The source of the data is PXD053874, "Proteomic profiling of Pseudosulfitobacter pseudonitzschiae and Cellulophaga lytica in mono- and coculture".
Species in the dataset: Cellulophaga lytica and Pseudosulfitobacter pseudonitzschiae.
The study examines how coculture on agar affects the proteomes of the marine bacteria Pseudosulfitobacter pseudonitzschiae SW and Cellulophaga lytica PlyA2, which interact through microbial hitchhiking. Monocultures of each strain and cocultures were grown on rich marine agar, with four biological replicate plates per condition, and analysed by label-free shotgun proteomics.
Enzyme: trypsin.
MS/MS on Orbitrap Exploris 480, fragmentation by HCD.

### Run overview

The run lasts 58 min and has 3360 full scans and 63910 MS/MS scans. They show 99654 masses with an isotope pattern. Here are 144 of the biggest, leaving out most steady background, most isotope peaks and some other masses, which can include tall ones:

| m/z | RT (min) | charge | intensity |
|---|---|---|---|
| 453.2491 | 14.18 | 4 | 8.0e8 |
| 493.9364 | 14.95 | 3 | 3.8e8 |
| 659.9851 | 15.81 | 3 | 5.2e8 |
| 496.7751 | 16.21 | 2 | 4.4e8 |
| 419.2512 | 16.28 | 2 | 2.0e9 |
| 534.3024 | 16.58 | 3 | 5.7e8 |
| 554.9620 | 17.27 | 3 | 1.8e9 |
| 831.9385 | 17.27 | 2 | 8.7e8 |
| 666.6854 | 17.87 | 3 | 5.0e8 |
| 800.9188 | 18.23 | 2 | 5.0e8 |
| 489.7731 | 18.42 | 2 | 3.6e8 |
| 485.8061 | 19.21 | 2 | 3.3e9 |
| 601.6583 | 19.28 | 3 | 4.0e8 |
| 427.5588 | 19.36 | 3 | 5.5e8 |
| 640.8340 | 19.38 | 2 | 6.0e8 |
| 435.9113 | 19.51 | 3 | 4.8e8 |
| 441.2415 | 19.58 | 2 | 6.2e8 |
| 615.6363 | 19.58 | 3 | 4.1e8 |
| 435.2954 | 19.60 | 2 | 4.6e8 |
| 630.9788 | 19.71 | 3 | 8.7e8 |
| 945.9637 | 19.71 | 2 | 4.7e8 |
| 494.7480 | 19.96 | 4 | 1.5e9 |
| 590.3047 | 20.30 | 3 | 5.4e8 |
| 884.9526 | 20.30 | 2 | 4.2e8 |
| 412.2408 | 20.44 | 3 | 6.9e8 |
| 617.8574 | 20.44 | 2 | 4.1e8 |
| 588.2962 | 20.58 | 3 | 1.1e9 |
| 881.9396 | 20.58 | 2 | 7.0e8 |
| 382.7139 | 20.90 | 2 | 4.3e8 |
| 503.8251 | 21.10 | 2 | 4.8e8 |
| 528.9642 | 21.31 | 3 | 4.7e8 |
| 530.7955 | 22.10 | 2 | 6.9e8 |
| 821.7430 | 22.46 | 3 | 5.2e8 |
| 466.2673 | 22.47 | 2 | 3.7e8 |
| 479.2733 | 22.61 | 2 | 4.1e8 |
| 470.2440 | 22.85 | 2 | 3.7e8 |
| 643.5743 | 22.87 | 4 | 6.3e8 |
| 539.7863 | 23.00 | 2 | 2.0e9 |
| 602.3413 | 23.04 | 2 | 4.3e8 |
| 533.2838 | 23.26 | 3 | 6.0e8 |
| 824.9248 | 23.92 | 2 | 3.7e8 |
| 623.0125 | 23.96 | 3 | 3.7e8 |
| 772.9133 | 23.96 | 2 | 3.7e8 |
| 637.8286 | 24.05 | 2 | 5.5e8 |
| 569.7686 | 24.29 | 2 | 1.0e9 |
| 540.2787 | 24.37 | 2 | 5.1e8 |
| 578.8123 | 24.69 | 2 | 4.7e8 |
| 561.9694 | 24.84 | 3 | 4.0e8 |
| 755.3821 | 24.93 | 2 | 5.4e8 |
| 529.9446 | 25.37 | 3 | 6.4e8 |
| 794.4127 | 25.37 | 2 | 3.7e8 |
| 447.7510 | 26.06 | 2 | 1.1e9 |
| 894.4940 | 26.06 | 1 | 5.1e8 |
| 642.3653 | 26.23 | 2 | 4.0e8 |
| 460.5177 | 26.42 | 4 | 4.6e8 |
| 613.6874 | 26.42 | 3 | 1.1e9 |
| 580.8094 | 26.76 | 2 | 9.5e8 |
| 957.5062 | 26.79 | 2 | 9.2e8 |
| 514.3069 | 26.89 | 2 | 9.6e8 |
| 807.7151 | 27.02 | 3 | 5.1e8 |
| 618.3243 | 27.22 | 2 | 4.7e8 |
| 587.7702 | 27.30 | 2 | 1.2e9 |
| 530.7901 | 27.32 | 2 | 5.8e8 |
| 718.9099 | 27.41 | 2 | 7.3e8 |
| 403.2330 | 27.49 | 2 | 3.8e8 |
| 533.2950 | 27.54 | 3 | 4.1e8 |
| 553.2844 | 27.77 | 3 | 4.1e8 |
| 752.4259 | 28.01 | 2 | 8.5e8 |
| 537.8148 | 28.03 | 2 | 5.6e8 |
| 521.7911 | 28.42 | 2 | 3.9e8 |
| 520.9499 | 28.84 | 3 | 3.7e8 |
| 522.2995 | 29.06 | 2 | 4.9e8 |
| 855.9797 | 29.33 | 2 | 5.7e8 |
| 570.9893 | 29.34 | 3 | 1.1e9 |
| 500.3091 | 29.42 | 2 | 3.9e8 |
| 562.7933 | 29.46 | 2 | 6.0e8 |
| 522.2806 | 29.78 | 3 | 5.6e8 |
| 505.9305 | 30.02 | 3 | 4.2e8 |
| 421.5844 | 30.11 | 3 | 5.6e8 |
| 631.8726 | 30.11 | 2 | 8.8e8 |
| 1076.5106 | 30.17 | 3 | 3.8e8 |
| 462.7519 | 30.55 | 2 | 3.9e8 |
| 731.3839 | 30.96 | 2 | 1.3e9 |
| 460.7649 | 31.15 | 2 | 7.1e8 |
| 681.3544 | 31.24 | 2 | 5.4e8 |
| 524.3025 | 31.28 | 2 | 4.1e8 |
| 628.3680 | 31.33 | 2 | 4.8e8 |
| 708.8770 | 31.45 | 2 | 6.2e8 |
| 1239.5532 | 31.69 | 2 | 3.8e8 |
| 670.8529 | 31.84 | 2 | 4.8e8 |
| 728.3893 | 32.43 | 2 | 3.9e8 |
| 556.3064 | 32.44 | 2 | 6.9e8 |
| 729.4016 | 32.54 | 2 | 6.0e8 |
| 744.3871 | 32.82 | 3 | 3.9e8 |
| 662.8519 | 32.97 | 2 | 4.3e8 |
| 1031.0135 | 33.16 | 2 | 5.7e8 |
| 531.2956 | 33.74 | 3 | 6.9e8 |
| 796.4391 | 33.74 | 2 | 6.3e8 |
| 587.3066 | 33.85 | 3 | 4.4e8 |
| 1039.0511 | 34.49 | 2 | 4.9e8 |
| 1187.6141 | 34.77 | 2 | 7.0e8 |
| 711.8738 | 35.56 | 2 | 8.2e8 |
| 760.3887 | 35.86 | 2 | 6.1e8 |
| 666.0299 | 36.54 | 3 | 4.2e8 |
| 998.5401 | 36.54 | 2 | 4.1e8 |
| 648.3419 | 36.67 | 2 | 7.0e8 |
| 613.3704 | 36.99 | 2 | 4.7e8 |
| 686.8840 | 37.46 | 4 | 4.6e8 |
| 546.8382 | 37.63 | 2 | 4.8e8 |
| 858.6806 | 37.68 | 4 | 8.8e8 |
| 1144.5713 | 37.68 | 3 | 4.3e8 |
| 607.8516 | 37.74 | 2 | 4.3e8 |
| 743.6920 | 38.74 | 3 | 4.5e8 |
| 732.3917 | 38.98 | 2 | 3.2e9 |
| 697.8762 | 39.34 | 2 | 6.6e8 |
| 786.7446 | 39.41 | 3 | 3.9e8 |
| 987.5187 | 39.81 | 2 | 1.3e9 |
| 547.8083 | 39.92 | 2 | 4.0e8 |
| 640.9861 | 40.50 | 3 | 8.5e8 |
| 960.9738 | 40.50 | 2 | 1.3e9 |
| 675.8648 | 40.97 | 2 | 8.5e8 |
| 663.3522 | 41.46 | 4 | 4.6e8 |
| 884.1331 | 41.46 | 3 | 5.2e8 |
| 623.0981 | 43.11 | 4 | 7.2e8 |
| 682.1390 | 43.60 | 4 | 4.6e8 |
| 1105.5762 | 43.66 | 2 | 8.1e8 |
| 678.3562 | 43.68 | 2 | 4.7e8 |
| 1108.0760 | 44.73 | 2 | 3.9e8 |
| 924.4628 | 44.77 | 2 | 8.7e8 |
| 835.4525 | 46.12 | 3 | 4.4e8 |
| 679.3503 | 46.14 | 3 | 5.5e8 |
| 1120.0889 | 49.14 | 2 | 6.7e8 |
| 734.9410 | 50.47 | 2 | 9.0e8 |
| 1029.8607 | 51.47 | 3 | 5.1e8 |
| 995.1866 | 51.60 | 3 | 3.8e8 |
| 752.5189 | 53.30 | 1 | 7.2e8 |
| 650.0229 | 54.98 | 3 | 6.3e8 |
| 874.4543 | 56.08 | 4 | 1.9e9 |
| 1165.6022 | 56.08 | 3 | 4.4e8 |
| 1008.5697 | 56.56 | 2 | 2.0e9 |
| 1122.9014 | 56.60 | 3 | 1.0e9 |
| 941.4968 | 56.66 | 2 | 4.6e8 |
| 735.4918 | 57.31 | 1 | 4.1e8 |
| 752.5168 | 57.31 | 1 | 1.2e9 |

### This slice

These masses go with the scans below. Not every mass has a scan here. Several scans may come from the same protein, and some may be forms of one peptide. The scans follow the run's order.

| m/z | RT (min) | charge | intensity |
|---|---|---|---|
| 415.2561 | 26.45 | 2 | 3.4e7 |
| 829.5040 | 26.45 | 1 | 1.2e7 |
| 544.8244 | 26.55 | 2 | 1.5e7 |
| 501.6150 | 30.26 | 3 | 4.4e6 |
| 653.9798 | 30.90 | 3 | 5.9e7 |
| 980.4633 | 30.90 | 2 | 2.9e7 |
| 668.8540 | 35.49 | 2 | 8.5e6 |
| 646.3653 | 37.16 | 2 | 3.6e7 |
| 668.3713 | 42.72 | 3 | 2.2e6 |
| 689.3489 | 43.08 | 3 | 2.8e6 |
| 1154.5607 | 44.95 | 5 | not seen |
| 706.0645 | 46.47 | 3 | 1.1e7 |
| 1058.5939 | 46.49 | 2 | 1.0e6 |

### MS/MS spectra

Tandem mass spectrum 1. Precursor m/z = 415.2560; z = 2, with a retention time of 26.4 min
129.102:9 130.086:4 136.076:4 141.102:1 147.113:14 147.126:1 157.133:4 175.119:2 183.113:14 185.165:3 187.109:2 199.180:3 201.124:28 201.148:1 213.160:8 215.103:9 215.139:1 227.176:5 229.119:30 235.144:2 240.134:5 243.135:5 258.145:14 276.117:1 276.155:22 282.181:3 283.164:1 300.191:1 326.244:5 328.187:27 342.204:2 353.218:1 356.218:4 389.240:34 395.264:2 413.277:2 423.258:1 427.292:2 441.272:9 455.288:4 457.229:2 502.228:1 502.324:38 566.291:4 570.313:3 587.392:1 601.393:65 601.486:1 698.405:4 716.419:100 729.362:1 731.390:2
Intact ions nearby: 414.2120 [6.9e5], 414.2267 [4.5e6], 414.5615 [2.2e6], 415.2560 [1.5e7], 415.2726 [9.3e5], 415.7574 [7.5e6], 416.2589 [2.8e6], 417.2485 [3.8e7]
Sequence: LDVLLEK (prob. 99%)
Ion assignments: 129.102 (y1-H2O), 130.086 (y1-NH3), 147.113 (y1), 185.165 (int VL-CO), 187.109 (int DV-CO), 199.180 (int LL-CO), 201.124 (a2), 213.160 (int VL), 215.103 (int DV), 215.139 (int LE-CO), 227.176 (int LL), 229.119 (b2), 243.135 (int LE), 258.145 (y2-H2O), 276.155 (y2), 300.191 (a3), 326.244 (int VLL), 328.187 (b3), 356.218 (int LLE), 389.240 (y3), 413.277 (a4), 423.258 (b4-H2O), 441.272 (b4), 455.288 (int VLLE), 502.324 (y4), 601.393 (y5), 698.405 (y6-H2O), 716.419 (y6)

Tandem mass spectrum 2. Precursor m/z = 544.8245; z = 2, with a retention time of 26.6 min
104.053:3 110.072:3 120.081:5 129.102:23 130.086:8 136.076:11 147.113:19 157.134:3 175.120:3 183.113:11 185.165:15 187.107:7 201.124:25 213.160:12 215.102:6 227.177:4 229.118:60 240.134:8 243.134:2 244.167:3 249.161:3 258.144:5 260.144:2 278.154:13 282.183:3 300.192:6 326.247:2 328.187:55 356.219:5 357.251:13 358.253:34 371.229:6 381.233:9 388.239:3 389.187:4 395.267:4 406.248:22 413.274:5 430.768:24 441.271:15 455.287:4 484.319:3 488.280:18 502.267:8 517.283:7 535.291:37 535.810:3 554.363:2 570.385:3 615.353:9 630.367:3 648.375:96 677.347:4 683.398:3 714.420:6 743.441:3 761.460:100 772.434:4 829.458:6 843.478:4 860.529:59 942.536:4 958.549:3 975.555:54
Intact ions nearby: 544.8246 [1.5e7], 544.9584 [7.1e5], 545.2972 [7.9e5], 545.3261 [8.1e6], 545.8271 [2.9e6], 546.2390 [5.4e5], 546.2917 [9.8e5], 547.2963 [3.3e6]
Against scan 1, the neutral mass is about 259.14 Da heavier. Recurring here: scan 1's b2, b3, b4 and y1. Moved by the same mass: scan 1's y2 to 535.291 (y4 here), y3 to 648.375 (y5 here), y4 to 761.460 (y6 here), y5 to 860.529 (y7 here), y6 to 975.555 (y8 here).
Sequence: LDVLLEKMK (prob. 99%)
Ion assignments: 104.053 (immonium M), 129.102 (y1-H2O), 130.086 (y1-NH3), 147.113 (y1), 185.165 (int VL-CO), 187.107 (int DV-CO), 201.124 (a2), 213.160 (int VL), 215.102 (int DV), 227.177 (int LL), 229.118 (b2), 240.134 (int EK-H2O), 243.134 (int LE), 258.144 (int EK), 260.144 (y2-H2O), 278.154 (y2), 300.192 (a3), 326.247 (int VLL), 328.187 (b3), 356.219 (int LLE), 371.229 (int LEK), 381.233 (y6^2+), 388.239 (y3-H2O), 389.187 (int EKM), 406.248 (y3), 413.274 (a4), 430.768 (y7^2+), 441.271 (b4), 455.287 (int VLLE), 488.280 (y8^2+), 502.267 (int LEKM), 517.283 (y4-H2O), 535.291 (y4), 630.367 (y5-H2O), 648.375 (y5), 683.398 (b6), 761.460 (y6), 860.529 (y7), 942.536 (b8), 975.555 (y8)

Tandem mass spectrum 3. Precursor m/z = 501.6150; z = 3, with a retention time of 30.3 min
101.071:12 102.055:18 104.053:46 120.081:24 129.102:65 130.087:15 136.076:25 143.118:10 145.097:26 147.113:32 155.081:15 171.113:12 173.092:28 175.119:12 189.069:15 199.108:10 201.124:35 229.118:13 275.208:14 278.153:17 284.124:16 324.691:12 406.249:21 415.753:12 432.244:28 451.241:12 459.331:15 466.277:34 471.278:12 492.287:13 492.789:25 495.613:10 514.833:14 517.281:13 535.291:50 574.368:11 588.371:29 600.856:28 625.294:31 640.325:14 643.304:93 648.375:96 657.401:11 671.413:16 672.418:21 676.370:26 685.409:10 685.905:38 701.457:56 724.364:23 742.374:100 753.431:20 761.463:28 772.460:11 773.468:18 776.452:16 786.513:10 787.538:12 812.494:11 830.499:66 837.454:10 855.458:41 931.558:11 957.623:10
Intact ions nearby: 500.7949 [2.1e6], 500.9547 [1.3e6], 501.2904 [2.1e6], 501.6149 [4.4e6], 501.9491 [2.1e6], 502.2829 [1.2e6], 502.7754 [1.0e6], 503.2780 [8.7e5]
Relative to scan 2, this peptide measures about 414.19 Da heavier. The peaks in common include that scan's y1, y2, y3, y4, y5 and y6. Shifted by that mass: scan 2's b2 to 643.304 (b5 here), b3 to 742.374 (b6 here), b4 to 855.458 (b7 here).
Sequence: EERLDVLLEKMK (prob. 99%)
Ion assignments: 102.055 (a1), 104.053 (immonium M), 129.102 (y1-H2O), 130.087 (y1-NH3), 147.113 (y1), 201.124 (int LD-CO), 229.118 (int LD), 278.153 (y2), 324.691 (y5^2+), 406.249 (y3), 495.613 (prec-H2O^3+), 517.281 (y4-H2O), 535.291 (y4), 625.294 (b5-H2O), 643.304 (b5), 648.375 (y5), 724.364 (b6-H2O), 742.374 (b6), 761.463 (y6), 837.454 (b7-H2O), 855.458 (b7)

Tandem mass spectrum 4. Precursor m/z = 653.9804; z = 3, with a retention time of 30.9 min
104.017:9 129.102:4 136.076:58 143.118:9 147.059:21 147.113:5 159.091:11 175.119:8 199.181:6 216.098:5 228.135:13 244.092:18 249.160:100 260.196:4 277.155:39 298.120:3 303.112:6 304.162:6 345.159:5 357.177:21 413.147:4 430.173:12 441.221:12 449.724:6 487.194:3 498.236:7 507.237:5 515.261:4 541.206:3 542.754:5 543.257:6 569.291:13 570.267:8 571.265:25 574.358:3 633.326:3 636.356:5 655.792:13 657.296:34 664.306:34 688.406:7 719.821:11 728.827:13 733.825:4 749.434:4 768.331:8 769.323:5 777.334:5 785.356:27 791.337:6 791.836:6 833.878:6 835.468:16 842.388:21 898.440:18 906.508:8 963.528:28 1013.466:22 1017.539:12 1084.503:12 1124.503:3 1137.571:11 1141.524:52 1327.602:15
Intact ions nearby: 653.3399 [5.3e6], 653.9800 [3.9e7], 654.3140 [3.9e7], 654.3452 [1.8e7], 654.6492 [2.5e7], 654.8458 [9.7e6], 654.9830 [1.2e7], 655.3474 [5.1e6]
Sequence: YIINEWGADLQSEHER (prob. 99%)
Ion assignments: 136.076 (immonium Y), 159.091 (immonium W), 175.119 (y1), 216.098 (int QS), 228.135 (int IN), 244.092 (int NE), 249.160 (a2), 277.155 (b2), 304.162 (y2), 357.177 (int INE), 430.173 (int NEW), 441.221 (y3), 449.724 (y7^2+), 487.194 (int NEWG), 498.236 (y8-H2O^2+), 507.237 (y8^2+), 542.754 (y9^2+), 543.257 (int INEW), 570.267 (y4), 571.265 (y10^2+), 633.326 (b5), 655.792 (y11-NH3^2+), 657.296 (y5), 664.306 (y11^2+), 719.821 (y12-H2O^2+), 728.827 (y12^2+), 768.331 (y6-NH3), 777.334 (y13-NH3^2+), 785.356 (y6), 833.878 (y14-NH3^2+), 842.388 (y14^2+), 898.440 (y7), 1013.466 (y8), 1084.503 (y9), 1124.503 (y10-NH3), 1141.524 (y10), 1327.602 (y11)

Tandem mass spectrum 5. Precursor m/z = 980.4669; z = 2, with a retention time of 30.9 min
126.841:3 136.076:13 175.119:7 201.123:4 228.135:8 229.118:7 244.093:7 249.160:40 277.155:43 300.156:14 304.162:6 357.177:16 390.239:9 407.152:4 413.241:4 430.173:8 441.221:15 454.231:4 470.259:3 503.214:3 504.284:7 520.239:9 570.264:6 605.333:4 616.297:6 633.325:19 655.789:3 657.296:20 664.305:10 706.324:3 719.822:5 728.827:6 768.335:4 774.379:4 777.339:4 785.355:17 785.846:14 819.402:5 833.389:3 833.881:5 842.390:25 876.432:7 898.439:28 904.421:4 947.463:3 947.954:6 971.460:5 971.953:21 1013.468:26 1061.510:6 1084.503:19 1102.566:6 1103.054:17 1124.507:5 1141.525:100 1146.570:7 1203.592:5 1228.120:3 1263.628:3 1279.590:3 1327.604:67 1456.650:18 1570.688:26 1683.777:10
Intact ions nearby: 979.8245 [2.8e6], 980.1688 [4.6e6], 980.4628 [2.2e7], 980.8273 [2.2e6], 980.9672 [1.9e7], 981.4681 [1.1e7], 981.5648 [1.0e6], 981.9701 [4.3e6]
Same neutral mass as scan 4, at another charge and at about the same time. Shared peaks include that scan's y7, y8, y9, y10, y11, y11^2+, y12^2+ and y14^2+.
Sequence: YIINEWGADLQSEHER (prob. 99%)
Ion assignments: 136.076 (immonium Y), 175.119 (y1), 201.123 (int DL-CO), 228.135 (int IN), 229.118 (int DL), 244.093 (int NE), 249.160 (a2), 277.155 (b2), 300.156 (int ADL), 304.162 (y2), 357.177 (int INE), 390.239 (b3), 430.173 (int NEW), 441.221 (y3), 470.259 (int IINE), 504.284 (b4), 570.264 (y4), 605.333 (a5), 616.297 (b5-NH3), 633.325 (b5), 655.789 (y11-NH3^2+), 657.296 (y5), 664.305 (y11^2+), 719.822 (y12-H2O^2+), 728.827 (y12^2+), 768.335 (y6-NH3), 777.339 (y13-NH3^2+), 785.355 (y6), 785.846 (y13^2+), 819.402 (b6), 833.389 (y14-H2O^2+), 833.881 (y14-NH3^2+), 842.390 (y14^2+), 876.432 (b7), 898.439 (y7), 947.463 (b8), 971.460 (prec-H2O^2+), 971.953 (prec-NH3^2+), 1013.468 (y8), 1084.503 (y9), 1124.507 (y10-NH3), 1141.525 (y10), 1327.604 (y11), 1456.650 (y12), 1570.688 (y13), 1683.777 (y14)

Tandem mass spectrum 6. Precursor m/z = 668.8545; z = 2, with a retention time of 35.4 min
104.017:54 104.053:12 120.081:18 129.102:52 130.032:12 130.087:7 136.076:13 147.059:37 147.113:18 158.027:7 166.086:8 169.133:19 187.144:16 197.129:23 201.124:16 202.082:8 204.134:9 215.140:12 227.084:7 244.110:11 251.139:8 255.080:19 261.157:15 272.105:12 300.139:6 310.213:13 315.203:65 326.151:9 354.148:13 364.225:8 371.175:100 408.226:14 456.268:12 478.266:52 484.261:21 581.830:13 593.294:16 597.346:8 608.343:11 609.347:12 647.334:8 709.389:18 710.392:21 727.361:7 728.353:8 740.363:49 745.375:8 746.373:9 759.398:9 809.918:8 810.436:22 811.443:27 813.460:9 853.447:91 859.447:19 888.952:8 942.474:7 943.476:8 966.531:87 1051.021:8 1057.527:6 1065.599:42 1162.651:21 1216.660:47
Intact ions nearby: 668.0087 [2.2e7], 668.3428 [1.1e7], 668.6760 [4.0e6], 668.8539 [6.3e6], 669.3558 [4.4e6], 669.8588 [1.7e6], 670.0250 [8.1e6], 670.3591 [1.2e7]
Sequence: C[+71.0371]PVILFDYPAK (prob. 90%)
Ion assignments: 120.081 (immonium F), 129.102 (y1-H2O), 130.087 (y1-NH3), 136.076 (immonium Y), 147.059 (a1), 147.113 (y1), 169.133 (int PV-CO), 197.129 (int PV), 201.124 (y2-NH3), 244.110 (a2), 272.105 (b2), 310.213 (int PVI), 315.203 (y3), 371.175 (b3), 456.268 (a4), 478.266 (y4), 484.261 (b4), 581.830 (y10^2+), 593.294 (y5), 597.346 (b5), 740.363 (y6), 853.447 (y7), 859.447 (b7), 966.531 (y8), 1065.599 (y9), 1162.651 (y10)
Probable co-eluting peptide: VKDETATLSNMTTSLFGGK/3 at m/z 667.34, with 204.134 (y2), 261.157 (y3), 408.226 (y4), 608.343 (y6), 709.389 (y7), 745.375 (b7), 810.436 (y8)

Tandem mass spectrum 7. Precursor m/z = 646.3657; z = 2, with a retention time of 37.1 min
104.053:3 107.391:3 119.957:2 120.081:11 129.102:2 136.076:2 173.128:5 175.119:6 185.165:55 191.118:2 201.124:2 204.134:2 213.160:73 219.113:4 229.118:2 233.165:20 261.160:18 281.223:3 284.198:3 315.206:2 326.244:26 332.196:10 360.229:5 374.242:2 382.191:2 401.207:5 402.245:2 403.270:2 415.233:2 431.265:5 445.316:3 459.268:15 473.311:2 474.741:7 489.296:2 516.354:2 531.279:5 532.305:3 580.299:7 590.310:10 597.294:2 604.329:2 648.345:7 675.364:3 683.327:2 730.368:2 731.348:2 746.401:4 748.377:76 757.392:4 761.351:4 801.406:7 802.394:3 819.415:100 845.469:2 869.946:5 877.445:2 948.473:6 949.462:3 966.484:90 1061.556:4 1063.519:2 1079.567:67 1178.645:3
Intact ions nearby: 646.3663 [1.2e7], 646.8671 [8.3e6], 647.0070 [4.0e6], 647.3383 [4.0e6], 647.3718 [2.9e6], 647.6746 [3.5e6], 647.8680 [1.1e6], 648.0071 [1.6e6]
Sequence: LVLFATGMGNIR (prob. 99%)
Ion assignments: 104.053 (immonium M), 120.081 (immonium F), 175.119 (y1), 185.165 (a2), 191.118 (int FA-CO), 213.160 (b2), 219.113 (int FA), 233.165 (int LF-CO), 261.160 (int LF), 326.244 (b3), 332.196 (int LFA), 360.229 (int VLF), 401.207 (y8-H2O^2+), 402.245 (y3), 431.265 (int VLFA), 445.316 (a4), 459.268 (y4), 473.311 (b4), 474.741 (y9-H2O^2+), 531.279 (y10-H2O^2+), 590.310 (y5), 730.368 (y7-H2O), 731.348 (y7-NH3), 748.377 (y7), 801.406 (y8-H2O), 802.394 (y8-NH3), 819.415 (y8), 948.473 (y9-H2O), 949.462 (y9-NH3), 966.484 (y9), 1061.556 (y10-H2O), 1079.567 (y10), 1178.645 (y11)

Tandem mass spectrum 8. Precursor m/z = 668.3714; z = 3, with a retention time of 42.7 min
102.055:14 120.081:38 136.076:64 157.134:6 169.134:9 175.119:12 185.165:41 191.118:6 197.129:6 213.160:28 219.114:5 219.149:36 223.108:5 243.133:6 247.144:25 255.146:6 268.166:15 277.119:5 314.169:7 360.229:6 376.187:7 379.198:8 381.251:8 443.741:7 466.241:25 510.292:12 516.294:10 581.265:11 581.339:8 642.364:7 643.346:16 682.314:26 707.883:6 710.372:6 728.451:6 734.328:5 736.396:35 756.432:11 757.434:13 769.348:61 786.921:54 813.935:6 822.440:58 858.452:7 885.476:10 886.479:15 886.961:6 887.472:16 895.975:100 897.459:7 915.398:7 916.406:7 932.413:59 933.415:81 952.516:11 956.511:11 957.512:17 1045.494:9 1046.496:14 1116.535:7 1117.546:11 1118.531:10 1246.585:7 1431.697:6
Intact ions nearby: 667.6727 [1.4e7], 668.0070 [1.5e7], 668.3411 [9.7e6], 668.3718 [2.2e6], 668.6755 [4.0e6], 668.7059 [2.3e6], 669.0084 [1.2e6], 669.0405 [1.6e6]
Sequence: VLFATGMGNIRDVIPFPR (prob. 99%)
Ion assignments: 120.081 (immonium F), 175.119 (y1), 185.165 (a2), 213.160 (b2), 255.146 (y2-NH3), 360.229 (b3), 516.294 (y4), 642.364 (y11^2+), 707.883 (y12^2+), 728.451 (y6), 736.396 (y13^2+), 786.921 (y14^2+), 822.440 (y15^2+), 886.961 (y16-H2O^2+), 895.975 (y16^2+), 952.516 (y17^2+)

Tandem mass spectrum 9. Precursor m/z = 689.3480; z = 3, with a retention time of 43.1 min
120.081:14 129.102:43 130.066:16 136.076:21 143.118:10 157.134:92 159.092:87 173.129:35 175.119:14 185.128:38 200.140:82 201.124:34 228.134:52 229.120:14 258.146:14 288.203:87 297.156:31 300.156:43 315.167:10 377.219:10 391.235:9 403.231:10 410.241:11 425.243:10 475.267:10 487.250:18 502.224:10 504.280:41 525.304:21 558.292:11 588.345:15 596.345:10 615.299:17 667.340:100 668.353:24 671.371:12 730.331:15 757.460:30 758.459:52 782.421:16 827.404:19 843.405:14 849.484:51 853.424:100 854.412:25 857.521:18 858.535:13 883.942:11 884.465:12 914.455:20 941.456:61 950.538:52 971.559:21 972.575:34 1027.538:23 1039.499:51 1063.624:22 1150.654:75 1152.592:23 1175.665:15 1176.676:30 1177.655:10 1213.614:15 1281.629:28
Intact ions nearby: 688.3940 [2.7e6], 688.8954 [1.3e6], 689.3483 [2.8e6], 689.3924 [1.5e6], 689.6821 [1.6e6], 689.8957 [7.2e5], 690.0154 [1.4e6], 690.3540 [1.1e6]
Sequence: ALDIDEKELWWYTDLR (prob. 99%)
Ion assignments: 136.076 (immonium Y), 157.134 (a2), 159.092 (immonium W), 175.119 (y1), 185.128 (b2), 201.124 (int LD-CO), 229.120 (int LD), 258.146 (int EK), 288.203 (y2), 300.156 (b3), 403.231 (y3), 487.250 (y4-NH3), 504.280 (y4), 667.340 (y5), 827.404 (y12^2+), 853.424 (y6), 883.942 (y13^2+), 914.455 (b8), 941.456 (y14^2+), 1027.538 (b9), 1039.499 (y7), 1152.592 (y8), 1213.614 (b10), 1281.629 (y9)

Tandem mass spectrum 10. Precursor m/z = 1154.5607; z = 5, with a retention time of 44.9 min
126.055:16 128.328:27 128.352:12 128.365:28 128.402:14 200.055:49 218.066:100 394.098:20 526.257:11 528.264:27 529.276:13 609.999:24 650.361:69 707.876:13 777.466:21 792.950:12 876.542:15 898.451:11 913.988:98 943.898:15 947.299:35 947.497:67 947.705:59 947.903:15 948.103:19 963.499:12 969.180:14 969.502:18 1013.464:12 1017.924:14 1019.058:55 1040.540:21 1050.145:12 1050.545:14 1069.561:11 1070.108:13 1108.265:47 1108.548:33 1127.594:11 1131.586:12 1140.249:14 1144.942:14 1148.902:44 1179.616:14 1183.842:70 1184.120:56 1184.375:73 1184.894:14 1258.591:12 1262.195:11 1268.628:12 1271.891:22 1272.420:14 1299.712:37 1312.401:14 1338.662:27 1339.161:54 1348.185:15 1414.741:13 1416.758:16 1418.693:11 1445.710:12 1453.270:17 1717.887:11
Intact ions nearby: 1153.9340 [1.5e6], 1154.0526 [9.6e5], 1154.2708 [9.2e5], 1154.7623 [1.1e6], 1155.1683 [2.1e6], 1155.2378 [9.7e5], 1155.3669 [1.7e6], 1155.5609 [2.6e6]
Sequence: unidentified

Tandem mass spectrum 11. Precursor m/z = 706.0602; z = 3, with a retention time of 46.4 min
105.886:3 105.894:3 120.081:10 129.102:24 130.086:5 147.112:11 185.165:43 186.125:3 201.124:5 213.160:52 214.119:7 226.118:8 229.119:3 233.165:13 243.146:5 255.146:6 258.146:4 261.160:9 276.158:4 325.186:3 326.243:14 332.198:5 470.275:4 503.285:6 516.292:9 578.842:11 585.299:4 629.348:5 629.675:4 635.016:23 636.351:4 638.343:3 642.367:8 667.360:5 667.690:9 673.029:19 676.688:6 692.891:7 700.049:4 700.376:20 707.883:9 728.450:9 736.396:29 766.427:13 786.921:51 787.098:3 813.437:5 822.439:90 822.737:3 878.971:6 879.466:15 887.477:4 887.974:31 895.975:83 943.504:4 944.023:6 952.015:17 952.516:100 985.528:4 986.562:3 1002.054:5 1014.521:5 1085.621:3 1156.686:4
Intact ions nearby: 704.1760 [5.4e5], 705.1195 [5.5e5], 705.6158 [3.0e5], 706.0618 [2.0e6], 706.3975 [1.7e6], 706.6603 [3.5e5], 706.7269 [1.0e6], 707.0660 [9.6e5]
Against scan 8, the neutral mass is about 113.07 Da heavier. Shared peaks include that scan's y6, y11^2+, y12^2+, y13^2+, y14^2+, y15^2+, y16^2+ and y17^2+.
Sequence: LVLFATGMGNIRDVIPFPR (prob. 90%)
Ion assignments: 120.081 (immonium F), 185.165 (a2), 213.160 (b2), 233.165 (int LF-CO), 255.146 (y2-NH3), 261.160 (int LF), 326.243 (b3), 332.198 (int LFA), 516.292 (y4), 642.367 (y11^2+), 707.883 (y12^2+), 728.450 (y6), 736.396 (y13^2+), 786.921 (y14^2+), 813.437 (y15-H2O^2+), 822.439 (y15^2+), 895.975 (y16^2+), 943.504 (y17-H2O^2+), 952.516 (y17^2+), 1002.054 (y18^2+)

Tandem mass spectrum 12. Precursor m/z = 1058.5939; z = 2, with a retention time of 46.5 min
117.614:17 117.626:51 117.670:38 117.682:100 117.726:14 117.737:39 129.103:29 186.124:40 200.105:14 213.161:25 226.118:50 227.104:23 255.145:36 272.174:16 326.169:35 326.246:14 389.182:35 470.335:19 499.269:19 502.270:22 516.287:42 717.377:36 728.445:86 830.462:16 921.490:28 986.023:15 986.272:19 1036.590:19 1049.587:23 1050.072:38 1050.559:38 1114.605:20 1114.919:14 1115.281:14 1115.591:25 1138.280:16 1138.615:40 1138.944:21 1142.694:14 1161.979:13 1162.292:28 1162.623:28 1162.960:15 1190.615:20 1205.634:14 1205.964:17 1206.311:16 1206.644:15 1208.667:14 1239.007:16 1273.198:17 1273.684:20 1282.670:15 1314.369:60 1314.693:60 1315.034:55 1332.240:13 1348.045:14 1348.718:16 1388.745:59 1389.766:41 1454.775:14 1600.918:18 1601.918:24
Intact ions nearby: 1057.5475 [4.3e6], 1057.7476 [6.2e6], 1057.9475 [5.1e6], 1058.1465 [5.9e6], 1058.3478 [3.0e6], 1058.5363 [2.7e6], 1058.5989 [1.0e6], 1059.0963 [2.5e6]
Same neutral mass as scan 11, at another charge and at about the same time. Recurring here: scan 11's b2, b3, y4 and y6.
Sequence: LVLFATGMGNIRDVIPFPR (prob. 90%)
Ion assignments: 213.161 (b2), 255.145 (y2-NH3), 272.174 (y2), 326.246 (b3), 499.269 (y4-NH3), 516.287 (y4), 728.445 (y6), 1049.587 (prec-H2O^2+), 1050.072 (prec-NH3^2+), 1208.667 (y10-H2O), 1273.684 (b12), 1388.745 (b13), 1454.775 (y13-NH3), 1600.918 (b15), 1601.918 (b15 13C)

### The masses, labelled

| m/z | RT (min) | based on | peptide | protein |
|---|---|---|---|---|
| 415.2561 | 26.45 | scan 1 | LDVLLEK | asnS |
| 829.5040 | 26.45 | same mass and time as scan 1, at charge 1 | LDVLLEK | asnS |
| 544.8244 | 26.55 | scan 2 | LDVLLEKMK | asnS |
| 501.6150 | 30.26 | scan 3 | EERLDVLLEKMK | asnS |
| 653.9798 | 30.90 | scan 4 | YIINEWGADLQSEHER | asnS |
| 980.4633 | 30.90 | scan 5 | YIINEWGADLQSEHER | asnS |
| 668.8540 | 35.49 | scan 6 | C[+71.0371]PVILFDYPAK | asnS |
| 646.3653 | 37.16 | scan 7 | LVLFATGMGNIR | asnS |
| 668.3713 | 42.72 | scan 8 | VLFATGMGNIRDVIPFPR | asnS |
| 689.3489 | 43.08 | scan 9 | ALDIDEKELWWYTDLR | asnS |
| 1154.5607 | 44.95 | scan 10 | unknown | - |
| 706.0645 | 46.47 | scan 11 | LVLFATGMGNIRDVIPFPR | asnS |
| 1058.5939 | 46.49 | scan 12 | LVLFATGMGNIRDVIPFPR | asnS |

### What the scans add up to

- Scans 1, 2, 3, 4, 5, 6, 7, 8, 9, 11 and 12: 9 peptides of Asparagine--tRNA ligase (asnS, F0RC22). These scans cover residues 339-354, 363-373, 408-435 and 452-470 of its 477 residues.